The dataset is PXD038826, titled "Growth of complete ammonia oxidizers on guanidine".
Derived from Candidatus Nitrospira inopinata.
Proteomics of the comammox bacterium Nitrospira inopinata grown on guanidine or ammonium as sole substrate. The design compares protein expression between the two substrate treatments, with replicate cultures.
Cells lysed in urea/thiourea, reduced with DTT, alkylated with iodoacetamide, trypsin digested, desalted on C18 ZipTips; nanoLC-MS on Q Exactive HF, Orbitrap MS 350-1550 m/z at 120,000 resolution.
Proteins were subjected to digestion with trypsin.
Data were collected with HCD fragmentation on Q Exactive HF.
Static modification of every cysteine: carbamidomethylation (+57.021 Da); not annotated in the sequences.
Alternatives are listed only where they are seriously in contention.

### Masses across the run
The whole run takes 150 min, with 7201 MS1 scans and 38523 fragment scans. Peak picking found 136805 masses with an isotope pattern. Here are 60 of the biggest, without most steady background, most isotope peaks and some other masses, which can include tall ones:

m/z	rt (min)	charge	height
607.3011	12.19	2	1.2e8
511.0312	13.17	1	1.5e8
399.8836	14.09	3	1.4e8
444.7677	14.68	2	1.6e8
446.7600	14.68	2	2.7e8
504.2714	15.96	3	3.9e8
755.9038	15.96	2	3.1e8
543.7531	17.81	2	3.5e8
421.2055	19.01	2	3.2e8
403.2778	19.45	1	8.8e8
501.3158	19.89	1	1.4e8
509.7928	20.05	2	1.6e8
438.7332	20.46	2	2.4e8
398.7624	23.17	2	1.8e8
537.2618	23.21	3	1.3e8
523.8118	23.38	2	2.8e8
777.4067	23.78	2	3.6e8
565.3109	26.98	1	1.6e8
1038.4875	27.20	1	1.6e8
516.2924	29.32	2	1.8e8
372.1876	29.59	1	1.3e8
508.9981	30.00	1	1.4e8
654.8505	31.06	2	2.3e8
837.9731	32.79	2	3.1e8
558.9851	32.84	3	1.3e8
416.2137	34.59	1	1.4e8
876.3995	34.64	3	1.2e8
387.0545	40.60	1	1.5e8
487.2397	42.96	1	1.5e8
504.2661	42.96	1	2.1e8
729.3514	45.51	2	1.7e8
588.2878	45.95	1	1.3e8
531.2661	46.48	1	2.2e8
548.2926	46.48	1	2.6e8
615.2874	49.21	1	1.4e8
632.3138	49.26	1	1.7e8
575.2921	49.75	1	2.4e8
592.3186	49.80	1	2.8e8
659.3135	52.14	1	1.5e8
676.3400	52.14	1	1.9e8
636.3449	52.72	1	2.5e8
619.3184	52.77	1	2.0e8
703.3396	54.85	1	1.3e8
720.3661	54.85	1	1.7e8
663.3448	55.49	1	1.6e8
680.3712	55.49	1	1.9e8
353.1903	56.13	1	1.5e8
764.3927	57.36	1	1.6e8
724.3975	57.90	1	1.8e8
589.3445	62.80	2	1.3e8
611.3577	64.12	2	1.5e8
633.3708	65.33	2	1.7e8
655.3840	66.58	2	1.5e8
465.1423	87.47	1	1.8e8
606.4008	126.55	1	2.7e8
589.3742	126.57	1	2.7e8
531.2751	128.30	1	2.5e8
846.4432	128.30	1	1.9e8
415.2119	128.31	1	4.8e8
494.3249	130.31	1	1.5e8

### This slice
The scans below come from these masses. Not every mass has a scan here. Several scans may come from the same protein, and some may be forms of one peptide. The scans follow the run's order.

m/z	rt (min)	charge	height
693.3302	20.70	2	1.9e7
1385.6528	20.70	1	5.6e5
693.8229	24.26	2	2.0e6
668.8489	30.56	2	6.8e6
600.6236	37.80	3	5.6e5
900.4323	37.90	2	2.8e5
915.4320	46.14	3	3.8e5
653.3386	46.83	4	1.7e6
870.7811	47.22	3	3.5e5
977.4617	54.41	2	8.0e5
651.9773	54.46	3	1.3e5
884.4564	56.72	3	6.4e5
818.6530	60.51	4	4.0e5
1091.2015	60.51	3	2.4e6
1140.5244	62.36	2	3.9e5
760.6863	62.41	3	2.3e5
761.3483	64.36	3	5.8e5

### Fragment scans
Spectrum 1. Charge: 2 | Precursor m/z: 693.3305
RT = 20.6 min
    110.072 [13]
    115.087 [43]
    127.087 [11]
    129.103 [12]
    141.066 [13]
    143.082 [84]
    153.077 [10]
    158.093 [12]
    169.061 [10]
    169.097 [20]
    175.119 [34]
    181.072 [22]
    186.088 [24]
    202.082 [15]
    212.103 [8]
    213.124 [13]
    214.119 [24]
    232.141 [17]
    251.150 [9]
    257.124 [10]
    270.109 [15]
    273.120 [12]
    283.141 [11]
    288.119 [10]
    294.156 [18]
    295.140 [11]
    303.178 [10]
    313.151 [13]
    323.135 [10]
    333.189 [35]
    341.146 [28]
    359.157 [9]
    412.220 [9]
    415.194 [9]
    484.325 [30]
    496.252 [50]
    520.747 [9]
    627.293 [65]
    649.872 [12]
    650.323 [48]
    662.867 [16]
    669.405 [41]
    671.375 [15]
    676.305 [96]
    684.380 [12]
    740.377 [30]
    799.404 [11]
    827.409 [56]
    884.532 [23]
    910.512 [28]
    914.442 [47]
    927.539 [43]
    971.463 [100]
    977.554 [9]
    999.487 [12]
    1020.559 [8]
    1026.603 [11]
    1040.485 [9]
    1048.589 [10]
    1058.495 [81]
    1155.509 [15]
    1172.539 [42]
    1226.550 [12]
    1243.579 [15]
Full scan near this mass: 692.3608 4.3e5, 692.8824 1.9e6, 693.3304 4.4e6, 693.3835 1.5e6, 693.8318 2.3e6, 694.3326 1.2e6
Possible peptides:
1. AAANSGSSLMYTGR, secure, 99%
Ions assigned:
175.119,y1
232.141,y2
333.189,y3
496.252,y4
627.293,y5
740.377,y6
827.409,y7
914.442,y8
971.463,y9
1058.495,y10
1172.539,y11
1243.579,y12
143.082,b2
214.119,b3
415.194,b5
158.093,y1-NH3
1040.485,y10-H2O
520.747,y10-H2O^2
1155.509,y11-NH3
1226.550,y12-NH3
115.087,a2
186.088,AN internal
202.082,NS internal
257.124,AAN internal
273.120,ANS internal

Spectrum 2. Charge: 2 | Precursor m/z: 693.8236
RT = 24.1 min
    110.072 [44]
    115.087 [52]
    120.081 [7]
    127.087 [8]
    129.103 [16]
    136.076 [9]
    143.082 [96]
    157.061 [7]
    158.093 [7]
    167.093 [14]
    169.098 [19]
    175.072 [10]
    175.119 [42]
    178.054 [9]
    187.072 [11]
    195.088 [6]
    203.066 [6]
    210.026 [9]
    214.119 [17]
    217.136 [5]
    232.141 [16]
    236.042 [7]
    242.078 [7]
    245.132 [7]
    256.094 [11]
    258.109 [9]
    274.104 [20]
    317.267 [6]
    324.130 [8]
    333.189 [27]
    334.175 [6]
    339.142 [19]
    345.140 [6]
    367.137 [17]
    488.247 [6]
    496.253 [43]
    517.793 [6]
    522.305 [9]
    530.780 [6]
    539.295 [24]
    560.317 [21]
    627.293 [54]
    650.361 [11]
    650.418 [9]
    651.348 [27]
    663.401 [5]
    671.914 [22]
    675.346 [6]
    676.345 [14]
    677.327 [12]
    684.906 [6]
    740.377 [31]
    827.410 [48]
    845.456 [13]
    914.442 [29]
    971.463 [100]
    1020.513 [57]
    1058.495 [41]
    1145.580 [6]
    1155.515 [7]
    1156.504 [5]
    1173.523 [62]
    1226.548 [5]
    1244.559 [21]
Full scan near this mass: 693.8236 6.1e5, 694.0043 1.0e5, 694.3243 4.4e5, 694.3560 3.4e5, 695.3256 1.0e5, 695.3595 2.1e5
Against scan 1, the neutral mass is about 0.99 Da heavier. Recurring here: scan 1's y3, y4, y5, y6, y7, y8, y9 and y10. Shifted by that mass: scan 1's y11 to 1173.523, y12 to 1244.559.
Possible peptides:
1. AAAN[Deamidated]SGSSLMYTGR, secure, 99%
Ions assigned:
175.119,y1
232.141,y2
333.189,y3
496.253,y4
627.293,y5
740.377,y6
827.410,y7
914.442,y8
971.463,y9
1058.495,y10
1173.523,y11
1244.559,y12
143.082,b2
214.119,b3
158.093,y1-NH3
1156.504,y11-NH3
1226.548,y12-H2O
115.087,a2
157.061,SS-H2O internal
175.072,SS internal
187.072,AN[Deamidated] internal
203.066,N[Deamidated]S internal
217.136,LM-CO internal
245.132,LM internal
256.094,AN[Deamidated]S-H2O internal
258.109,AAN[Deamidated] internal
274.104,AN[Deamidated]S internal
345.140,AAN[Deamidated]S internal
136.076,imm(Y)

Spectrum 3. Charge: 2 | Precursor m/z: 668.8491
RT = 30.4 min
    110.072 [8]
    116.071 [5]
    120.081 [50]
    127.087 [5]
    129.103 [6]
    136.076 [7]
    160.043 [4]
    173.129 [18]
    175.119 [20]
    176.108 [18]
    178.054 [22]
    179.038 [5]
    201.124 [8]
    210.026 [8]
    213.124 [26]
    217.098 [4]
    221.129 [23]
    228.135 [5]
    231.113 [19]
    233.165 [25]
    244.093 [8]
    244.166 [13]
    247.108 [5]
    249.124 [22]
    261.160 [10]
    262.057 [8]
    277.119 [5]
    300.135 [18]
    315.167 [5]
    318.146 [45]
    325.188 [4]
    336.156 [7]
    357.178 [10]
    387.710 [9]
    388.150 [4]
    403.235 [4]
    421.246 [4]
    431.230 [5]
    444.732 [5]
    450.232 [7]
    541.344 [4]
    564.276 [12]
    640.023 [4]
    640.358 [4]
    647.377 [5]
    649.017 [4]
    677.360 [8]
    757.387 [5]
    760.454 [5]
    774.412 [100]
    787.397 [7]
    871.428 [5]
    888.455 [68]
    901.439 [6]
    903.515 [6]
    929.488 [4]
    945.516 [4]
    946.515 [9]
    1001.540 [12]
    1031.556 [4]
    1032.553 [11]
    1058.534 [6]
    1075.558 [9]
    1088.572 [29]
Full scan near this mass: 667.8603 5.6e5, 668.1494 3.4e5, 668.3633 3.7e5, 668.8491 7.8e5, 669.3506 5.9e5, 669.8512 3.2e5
Possible peptides:
1. FTSINPLNSSTR, secure, 99%
Ions assigned:
175.119,y1
450.232,y4
564.276,y5
677.360,y6
774.412,y7
387.710,y7^2
888.455,y8
444.732,y8^2
1001.540,y9
1088.572,y10
249.124,b2
336.156,b3
757.387,y7-NH3
871.428,y8-NH3
231.113,b2-H2O
318.146,b3-H2O
431.230,b4-H2O
221.129,a2
173.129,SI-CO internal
201.124,SI internal
228.135,IN internal
315.167,SIN internal
325.188,INP internal
120.081,imm(F)

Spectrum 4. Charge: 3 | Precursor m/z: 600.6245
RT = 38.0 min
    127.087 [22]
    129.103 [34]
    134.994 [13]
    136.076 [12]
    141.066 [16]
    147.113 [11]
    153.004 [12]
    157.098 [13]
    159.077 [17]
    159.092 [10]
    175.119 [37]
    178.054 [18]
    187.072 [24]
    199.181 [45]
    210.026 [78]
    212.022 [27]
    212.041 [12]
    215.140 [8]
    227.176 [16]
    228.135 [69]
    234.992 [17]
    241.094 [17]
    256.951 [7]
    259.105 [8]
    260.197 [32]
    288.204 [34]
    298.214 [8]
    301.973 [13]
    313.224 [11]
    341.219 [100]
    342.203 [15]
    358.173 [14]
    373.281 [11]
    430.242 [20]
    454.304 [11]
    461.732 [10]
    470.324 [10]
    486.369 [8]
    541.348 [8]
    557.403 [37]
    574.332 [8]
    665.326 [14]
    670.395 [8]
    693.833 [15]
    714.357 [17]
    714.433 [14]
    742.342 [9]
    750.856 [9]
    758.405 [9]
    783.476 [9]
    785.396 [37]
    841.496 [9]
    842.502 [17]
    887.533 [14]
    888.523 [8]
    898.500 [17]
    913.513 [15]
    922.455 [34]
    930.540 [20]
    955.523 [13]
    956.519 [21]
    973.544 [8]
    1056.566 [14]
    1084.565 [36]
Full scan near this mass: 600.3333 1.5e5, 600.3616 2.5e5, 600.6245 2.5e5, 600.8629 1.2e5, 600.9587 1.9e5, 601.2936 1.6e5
Possible peptides:
1. GELNGPFYHATYAGFR, secure, 99%
Ions assigned:
175.119,y1
714.357,y6
785.396,y7
922.455,y8
461.732,y8^2
665.326,y11^2
693.833,y12^2
750.856,y13^2
187.072,b2
742.342,y13-NH3^2
159.077,a2
136.076,imm(Y)

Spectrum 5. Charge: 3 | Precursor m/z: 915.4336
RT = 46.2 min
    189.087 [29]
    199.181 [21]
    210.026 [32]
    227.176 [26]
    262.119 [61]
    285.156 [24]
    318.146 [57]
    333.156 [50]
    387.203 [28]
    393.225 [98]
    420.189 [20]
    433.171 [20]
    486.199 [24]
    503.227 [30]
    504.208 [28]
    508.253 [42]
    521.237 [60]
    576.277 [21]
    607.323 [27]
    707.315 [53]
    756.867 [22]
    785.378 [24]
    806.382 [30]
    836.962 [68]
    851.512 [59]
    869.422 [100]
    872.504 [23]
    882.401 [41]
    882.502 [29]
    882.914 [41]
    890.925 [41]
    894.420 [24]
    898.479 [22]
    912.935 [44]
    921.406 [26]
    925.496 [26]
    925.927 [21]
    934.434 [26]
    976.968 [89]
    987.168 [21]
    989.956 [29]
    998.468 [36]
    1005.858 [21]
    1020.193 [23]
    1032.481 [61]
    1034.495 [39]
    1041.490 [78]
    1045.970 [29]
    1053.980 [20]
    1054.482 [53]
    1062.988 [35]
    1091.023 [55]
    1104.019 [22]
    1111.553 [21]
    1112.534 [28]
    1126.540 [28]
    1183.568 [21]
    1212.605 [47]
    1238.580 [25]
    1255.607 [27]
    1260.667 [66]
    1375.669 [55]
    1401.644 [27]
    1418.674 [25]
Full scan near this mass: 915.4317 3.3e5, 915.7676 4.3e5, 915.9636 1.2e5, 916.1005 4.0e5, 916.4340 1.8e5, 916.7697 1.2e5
Possible peptides: unassigned

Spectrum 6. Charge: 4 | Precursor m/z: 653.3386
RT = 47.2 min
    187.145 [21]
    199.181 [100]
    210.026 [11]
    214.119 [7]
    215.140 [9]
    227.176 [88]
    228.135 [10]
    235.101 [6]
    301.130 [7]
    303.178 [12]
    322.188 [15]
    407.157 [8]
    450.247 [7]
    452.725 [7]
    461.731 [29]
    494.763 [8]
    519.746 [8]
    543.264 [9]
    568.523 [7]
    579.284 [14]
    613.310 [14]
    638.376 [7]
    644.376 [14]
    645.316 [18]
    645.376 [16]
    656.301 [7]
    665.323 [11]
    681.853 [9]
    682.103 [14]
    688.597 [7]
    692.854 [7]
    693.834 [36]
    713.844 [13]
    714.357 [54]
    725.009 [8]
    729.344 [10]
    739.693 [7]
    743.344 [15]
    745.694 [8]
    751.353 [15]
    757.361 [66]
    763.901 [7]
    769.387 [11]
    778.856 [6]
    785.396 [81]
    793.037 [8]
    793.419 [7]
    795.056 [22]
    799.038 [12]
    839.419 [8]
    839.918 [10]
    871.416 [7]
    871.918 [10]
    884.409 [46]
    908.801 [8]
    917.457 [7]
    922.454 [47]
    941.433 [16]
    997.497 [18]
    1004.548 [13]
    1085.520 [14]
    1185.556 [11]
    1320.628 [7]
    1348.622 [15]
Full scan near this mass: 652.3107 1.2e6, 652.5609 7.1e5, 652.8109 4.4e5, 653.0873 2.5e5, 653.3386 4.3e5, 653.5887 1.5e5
Possible peptides:
1. LLLPSERGELN[Deamidated]GPFYHATYAGFR with an M+1 precursor, probable, 90%
Ions assigned:
322.188,y2
450.247,y4
613.310,y5
714.357,y6
785.396,y7
922.454,y8
461.731,y8^2
1085.520,y9
543.264,y9^2
665.323,y11^2
693.834,y12^2
751.353,y13^2
725.009,y19^3
757.361,y20^3
795.056,y21^3
227.176,b2
452.725,y8-H2O^2
199.181,a2
301.130,YH internal
656.301,PSERGE internal

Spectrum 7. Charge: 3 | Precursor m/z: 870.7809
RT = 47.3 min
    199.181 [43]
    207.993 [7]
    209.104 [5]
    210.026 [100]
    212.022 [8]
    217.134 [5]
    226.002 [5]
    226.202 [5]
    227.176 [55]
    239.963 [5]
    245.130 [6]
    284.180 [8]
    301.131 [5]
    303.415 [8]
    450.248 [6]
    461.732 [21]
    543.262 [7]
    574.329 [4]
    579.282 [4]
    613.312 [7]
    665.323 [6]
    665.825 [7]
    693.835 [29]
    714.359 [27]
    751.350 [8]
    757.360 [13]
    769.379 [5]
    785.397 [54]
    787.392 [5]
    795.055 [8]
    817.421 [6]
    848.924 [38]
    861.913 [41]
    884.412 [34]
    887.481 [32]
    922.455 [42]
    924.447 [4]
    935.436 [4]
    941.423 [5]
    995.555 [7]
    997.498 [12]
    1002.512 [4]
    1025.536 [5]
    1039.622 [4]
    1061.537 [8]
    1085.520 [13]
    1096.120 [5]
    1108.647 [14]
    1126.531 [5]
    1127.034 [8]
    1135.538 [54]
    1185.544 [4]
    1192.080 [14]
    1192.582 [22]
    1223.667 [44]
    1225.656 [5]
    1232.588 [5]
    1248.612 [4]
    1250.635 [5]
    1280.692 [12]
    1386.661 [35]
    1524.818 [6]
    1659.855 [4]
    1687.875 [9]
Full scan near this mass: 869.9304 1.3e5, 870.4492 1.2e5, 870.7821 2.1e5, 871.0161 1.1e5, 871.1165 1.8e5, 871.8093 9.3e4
Possible peptides:
1. LLLPSERGELN[Deamidated]GPFYHATYAGFR with an M+1 precursor, probable, 90%
Ions assigned:
450.248,y4
613.312,y5
714.359,y6
785.397,y7
922.455,y8
461.732,y8^2
1085.520,y9
543.262,y9^2
1232.588,y10
665.323,y11^2
1386.661,y12
693.835,y12^2
751.350,y13^2
1135.538,y20^2
757.360,y20^3
1192.080,y21^2
795.055,y21^3
1248.612,y22^2
227.176,b2
995.555,b9
1108.647,b10
1223.667,b11
1280.692,b12
1524.818,b14
1687.875,b15
1126.531,y20-H2O^2
1127.034,y20-NH3^2
199.181,a2
209.104,HA internal
217.134,PF-CO internal
245.130,PF internal
301.131,YH internal
665.825,y11^2 13C
1192.582,y21^2 13C

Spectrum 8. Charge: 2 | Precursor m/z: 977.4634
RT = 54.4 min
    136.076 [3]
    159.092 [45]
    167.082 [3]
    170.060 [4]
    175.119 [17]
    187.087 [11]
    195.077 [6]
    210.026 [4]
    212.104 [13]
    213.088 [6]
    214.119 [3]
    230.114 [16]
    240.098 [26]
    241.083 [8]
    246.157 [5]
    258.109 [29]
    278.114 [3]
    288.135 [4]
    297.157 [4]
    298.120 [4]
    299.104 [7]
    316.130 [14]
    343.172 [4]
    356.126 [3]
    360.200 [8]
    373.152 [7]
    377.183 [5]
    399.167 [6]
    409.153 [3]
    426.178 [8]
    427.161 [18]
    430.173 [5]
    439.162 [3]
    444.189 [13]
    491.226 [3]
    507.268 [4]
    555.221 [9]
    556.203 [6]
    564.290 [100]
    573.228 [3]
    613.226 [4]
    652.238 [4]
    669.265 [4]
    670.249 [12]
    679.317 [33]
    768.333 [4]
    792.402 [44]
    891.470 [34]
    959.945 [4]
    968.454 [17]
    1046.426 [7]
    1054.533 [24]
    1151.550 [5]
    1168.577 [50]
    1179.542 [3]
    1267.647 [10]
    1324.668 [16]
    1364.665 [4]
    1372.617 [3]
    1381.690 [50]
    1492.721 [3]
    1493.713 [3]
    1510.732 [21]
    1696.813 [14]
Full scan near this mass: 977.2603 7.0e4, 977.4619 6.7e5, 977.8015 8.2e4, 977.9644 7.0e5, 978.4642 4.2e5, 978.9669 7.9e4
Possible peptides:
1. QEWEGGVNYVIDGFNAR, secure, 99%
Ions assigned:
175.119,y1
246.157,y2
360.200,y3
507.268,y4
564.290,y5
679.317,y6
792.402,y7
891.470,y8
1054.533,y9
1168.577,y10
1267.647,y11
1324.668,y12
1381.690,y13
1510.732,y14
1696.813,y15
258.109,b2
444.189,b3
573.228,b4
343.172,y3-NH3
1151.550,y10-NH3
1364.665,y13-NH3
1492.721,y14-H2O
1493.713,y14-NH3
240.098,b2-H2O
241.083,b2-NH3
426.178,b3-H2O
427.161,b3-NH3
555.221,b4-H2O
556.203,b4-NH3
613.226,b5-NH3
669.265,b6-H2O
670.249,b6-NH3
768.333,b7-H2O
1046.426,b9-NH3
1372.617,b12-H2O
230.114,a2
968.454,precursor-H2O^2
214.119,VN internal
278.114,NY internal
288.135,EW-CO internal
298.120,EW-H2O internal
316.130,EW internal
373.152,WEG internal
377.183,VNY internal
430.173,WEGG internal
136.076,imm(Y)
159.092,imm(W)

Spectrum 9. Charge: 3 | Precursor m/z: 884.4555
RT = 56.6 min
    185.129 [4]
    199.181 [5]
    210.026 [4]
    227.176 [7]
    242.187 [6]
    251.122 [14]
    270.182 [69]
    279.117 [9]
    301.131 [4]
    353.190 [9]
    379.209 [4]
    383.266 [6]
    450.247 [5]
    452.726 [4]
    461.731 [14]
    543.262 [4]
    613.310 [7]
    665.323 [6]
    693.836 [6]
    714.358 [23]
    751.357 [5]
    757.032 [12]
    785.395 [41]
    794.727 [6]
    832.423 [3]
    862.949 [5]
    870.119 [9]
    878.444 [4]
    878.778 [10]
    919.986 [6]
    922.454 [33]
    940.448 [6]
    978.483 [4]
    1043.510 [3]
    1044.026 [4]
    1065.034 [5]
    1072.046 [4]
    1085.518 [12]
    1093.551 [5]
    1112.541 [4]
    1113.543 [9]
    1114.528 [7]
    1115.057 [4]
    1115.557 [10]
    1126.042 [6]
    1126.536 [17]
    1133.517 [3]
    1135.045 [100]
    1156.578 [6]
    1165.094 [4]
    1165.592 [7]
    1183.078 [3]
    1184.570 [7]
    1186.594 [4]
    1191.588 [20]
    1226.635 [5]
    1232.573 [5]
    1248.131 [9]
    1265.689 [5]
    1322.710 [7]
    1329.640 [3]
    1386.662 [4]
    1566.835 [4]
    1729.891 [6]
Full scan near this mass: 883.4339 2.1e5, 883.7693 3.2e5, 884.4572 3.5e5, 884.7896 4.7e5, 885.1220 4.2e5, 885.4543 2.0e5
Relative to scan 4, this peptide measures about 851.49 Da heavier. The peaks in common include that scan's y6, y7, y8, y8^2, y11^2 and y12^2.
Possible peptides:
1. [Carbamyl]-LLLPSERGELNGPFYHATYAGFR, probable, 85%
Ions assigned:
379.209,y3
450.247,y4
613.310,y5
714.358,y6
785.395,y7
922.454,y8
461.731,y8^2
1085.518,y9
543.262,y9^2
1329.640,y11
665.323,y11^2
1386.662,y12
693.836,y12^2
978.483,y17^2
1135.045,y20^2
757.032,y20^3
1191.588,y21^2
794.727,y21^3
1248.131,y22^2
832.423,y22^3
270.182,b2
383.266,b3
1265.689,b11
1322.710,b12
1566.835,b14
1729.891,b15
1165.592,b21^2
452.726,y8-H2O^2
1126.042,y20-H2O^2
1126.536,y20-NH3^2
1183.078,y21-NH3^2
1156.578,b21-H2O^2
242.187,a2
878.444,precursor-H2O^3
878.778,precursor-NH3^3
199.181,LL-CO internal
227.176,LL internal
301.131,YH internal

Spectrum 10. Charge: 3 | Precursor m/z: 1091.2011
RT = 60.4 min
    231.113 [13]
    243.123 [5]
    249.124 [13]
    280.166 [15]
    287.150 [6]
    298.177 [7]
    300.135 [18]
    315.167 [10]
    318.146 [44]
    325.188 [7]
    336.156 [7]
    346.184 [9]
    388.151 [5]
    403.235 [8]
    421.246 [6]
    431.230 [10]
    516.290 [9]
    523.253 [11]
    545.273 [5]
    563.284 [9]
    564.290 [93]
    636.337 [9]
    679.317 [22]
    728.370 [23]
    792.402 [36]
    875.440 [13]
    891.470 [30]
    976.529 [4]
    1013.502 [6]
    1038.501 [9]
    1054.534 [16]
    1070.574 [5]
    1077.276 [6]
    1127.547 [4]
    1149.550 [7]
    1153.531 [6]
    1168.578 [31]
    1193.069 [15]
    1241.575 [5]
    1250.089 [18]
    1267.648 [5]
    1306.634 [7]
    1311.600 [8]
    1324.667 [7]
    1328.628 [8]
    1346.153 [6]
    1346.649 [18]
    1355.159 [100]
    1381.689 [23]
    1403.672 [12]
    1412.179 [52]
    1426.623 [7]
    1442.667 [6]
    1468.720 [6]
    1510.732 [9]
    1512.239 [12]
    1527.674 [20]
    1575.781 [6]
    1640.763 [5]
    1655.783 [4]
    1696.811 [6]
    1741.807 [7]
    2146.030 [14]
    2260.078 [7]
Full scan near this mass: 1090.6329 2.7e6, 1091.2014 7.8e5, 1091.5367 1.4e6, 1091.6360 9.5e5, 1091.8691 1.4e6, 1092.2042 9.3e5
Against scan 8, this peptide measures about 1317.67 Da heavier. Shared peaks include scan 8's y8, y9, y10, y11, y12, y13, y14 and y15. Moved by the same mass: that scan's b2 to 1575.781 (b14 here).
Possible peptides:
1. FTSINPLNSSTRQEWEGGVNYVIDGFNAR, secure, 99%
Ions assigned:
564.290,y5
679.317,y6
792.402,y7
891.470,y8
1054.534,y9
1168.578,y10
1267.648,y11
1324.667,y12
1381.689,y13
1510.732,y14
1696.811,y15
1149.550,y20^2
1193.069,y21^2
1250.089,y22^2
1306.634,y23^2
1355.159,y24^2
1412.179,y25^2
1468.720,y26^2
1512.239,y27^2
249.124,b2
336.156,b3
563.284,b5
1575.781,b14
1241.575,y22-NH3^2
1346.649,y24-NH3^2
1403.672,y25-NH3^2
231.113,b2-H2O
318.146,b3-H2O
431.230,b4-H2O
545.273,b5-H2O
1346.153,b24-NH3^2
315.167,SIN internal
325.188,INP internal

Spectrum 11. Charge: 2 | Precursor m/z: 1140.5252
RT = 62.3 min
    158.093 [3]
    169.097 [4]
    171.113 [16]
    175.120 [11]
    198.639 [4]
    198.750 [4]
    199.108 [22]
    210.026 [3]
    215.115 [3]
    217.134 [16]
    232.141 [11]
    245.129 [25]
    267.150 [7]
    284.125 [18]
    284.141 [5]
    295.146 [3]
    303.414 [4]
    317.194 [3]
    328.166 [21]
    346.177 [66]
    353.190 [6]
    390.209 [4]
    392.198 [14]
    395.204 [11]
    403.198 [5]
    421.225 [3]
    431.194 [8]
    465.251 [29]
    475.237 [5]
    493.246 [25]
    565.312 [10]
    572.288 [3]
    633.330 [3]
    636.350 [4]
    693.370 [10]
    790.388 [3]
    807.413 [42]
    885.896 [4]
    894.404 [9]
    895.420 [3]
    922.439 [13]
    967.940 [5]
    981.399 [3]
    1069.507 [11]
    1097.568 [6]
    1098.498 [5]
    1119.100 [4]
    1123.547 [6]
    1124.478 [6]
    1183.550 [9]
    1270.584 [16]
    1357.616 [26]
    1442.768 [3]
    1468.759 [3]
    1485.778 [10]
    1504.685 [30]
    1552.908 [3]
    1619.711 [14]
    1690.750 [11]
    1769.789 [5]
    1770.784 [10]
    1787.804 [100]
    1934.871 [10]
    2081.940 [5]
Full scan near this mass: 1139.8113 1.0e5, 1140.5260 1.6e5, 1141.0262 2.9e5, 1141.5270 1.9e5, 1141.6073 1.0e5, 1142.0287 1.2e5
Possible peptides:
1. TPFFPADFSSNFDNGAGLYGR, secure, 99%
Ions assigned:
175.120,y1
232.141,y2
395.204,y3
565.312,y5
636.350,y6
693.370,y7
807.413,y8
922.439,y9
1069.507,y10
1183.550,y11
1270.584,y12
1357.616,y13
1504.685,y14
1619.711,y15
1690.750,y16
1787.804,y17
894.404,y17^2
1934.871,y18
967.940,y18^2
2081.940,y19
199.108,b2
346.177,b3
493.246,b4
158.093,y1-NH3
215.115,y2-NH3
790.388,y8-NH3
1769.789,y17-H2O
1770.784,y17-NH3
885.896,y17-NH3^2
328.166,b3-H2O
475.237,b4-H2O
572.288,b5-H2O
171.113,a2
465.251,a4
169.097,PA internal
217.134,PF-CO internal
245.129,PF internal
267.150,FF-CO internal
284.125,PAD internal
295.146,FF internal
392.198,PFF internal
431.194,FPAD internal

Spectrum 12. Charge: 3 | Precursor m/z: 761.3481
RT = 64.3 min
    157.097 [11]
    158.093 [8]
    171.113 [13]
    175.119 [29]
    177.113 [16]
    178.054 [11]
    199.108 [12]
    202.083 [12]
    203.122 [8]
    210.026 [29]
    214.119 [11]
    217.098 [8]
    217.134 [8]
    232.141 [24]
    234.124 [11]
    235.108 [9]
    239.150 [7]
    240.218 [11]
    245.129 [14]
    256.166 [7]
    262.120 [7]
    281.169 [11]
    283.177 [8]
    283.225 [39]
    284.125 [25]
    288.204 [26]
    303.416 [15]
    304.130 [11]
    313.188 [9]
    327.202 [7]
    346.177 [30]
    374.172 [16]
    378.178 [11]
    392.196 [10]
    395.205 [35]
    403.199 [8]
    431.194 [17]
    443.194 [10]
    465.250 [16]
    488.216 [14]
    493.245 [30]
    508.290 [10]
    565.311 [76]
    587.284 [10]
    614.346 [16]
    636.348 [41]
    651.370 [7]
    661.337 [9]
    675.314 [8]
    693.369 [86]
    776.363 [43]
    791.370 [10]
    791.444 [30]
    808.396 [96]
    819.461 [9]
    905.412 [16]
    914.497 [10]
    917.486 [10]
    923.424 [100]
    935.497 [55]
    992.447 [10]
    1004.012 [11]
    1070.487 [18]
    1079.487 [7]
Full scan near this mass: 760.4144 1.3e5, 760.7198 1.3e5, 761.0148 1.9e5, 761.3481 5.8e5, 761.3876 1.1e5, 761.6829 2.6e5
Possible peptides:
1. TPFFPADFSSNFDN[Deamidated]GAGLYGR with an M+1 precursor, probable, 90%
Ions assigned:
175.119,y1
232.141,y2
395.205,y3
508.290,y4
565.311,y5
636.348,y6
693.369,y7
808.396,y8
1070.487,y10
199.108,b2
346.177,b3
493.245,b4
661.337,b6
776.363,b7
923.424,b8
158.093,y1-NH3
378.178,y3-NH3
791.370,y8-NH3
992.447,b9-H2O
1079.487,b10-H2O
171.113,a2
465.250,a4
202.083,SN internal
217.098,FS-H2O internal
217.134,PF-CO internal
234.124,NF-CO internal
235.108,FS internal
245.129,PF internal
262.120,NF internal
284.125,PAD internal
392.196,PFF internal
431.194,FPAD internal
675.314,PFFPAD internal

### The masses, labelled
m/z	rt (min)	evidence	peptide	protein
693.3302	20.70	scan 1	AAANSGSSLMYTGR	Short chain amide porin (A0A0S4KWX2)
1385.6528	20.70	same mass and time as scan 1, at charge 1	AAANSGSSLMYTGR	Short chain amide porin (A0A0S4KWX2)
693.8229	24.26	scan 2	AAAN[Deamidated]SGSSLMYTGR	Short chain amide porin (A0A0S4KWX2)
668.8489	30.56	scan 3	FTSINPLNSSTR	Short chain amide porin (A0A0S4KWX2)
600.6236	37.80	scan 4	GELNGPFYHATYAGFR	Short chain amide porin (A0A0S4KWX2)
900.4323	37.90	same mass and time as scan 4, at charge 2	GELNGPFYHATYAGFR	Short chain amide porin (A0A0S4KWX2)
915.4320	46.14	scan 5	not assigned	-
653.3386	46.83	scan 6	LLLPSERGELN[Deamidated]GPFYHATYAGFR with an M+1 precursor	Short chain amide porin (A0A0S4KWX2)
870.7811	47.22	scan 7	LLLPSERGELN[Deamidated]GPFYHATYAGFR with an M+1 precursor	Short chain amide porin (A0A0S4KWX2)
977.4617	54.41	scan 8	QEWEGGVNYVIDGFNAR	Short chain amide porin (A0A0S4KWX2)
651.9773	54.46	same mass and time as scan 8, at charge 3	QEWEGGVNYVIDGFNAR	Short chain amide porin (A0A0S4KWX2)
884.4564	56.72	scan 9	[Carbamyl]-LLLPSERGELNGPFYHATYAGFR	Short chain amide porin (A0A0S4KWX2)
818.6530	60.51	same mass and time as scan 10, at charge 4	FTSINPLNSSTRQEWEGGVNYVIDGFNAR	Short chain amide porin (A0A0S4KWX2)
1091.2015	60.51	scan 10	FTSINPLNSSTRQEWEGGVNYVIDGFNAR	Short chain amide porin (A0A0S4KWX2)
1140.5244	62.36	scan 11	TPFFPADFSSNFDNGAGLYGR	Short chain amide porin (A0A0S4KWX2)
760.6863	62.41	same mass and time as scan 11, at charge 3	TPFFPADFSSNFDNGAGLYGR	Short chain amide porin (A0A0S4KWX2)
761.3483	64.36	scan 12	TPFFPADFSSNFDN[Deamidated]GAGLYGR with an M+1 precursor	Short chain amide porin (A0A0S4KWX2)

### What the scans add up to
- Scans 1, 2, 3, 4, 6, 7, 8, 9, 10, 11 and 12: 7 peptides of Short chain amide porin (NITINOP_3364, A0A0S4KWX2, Candidatus Nitrospira). These scans cover residues 139-182, 211-224 and 359-387 of its 427 residues.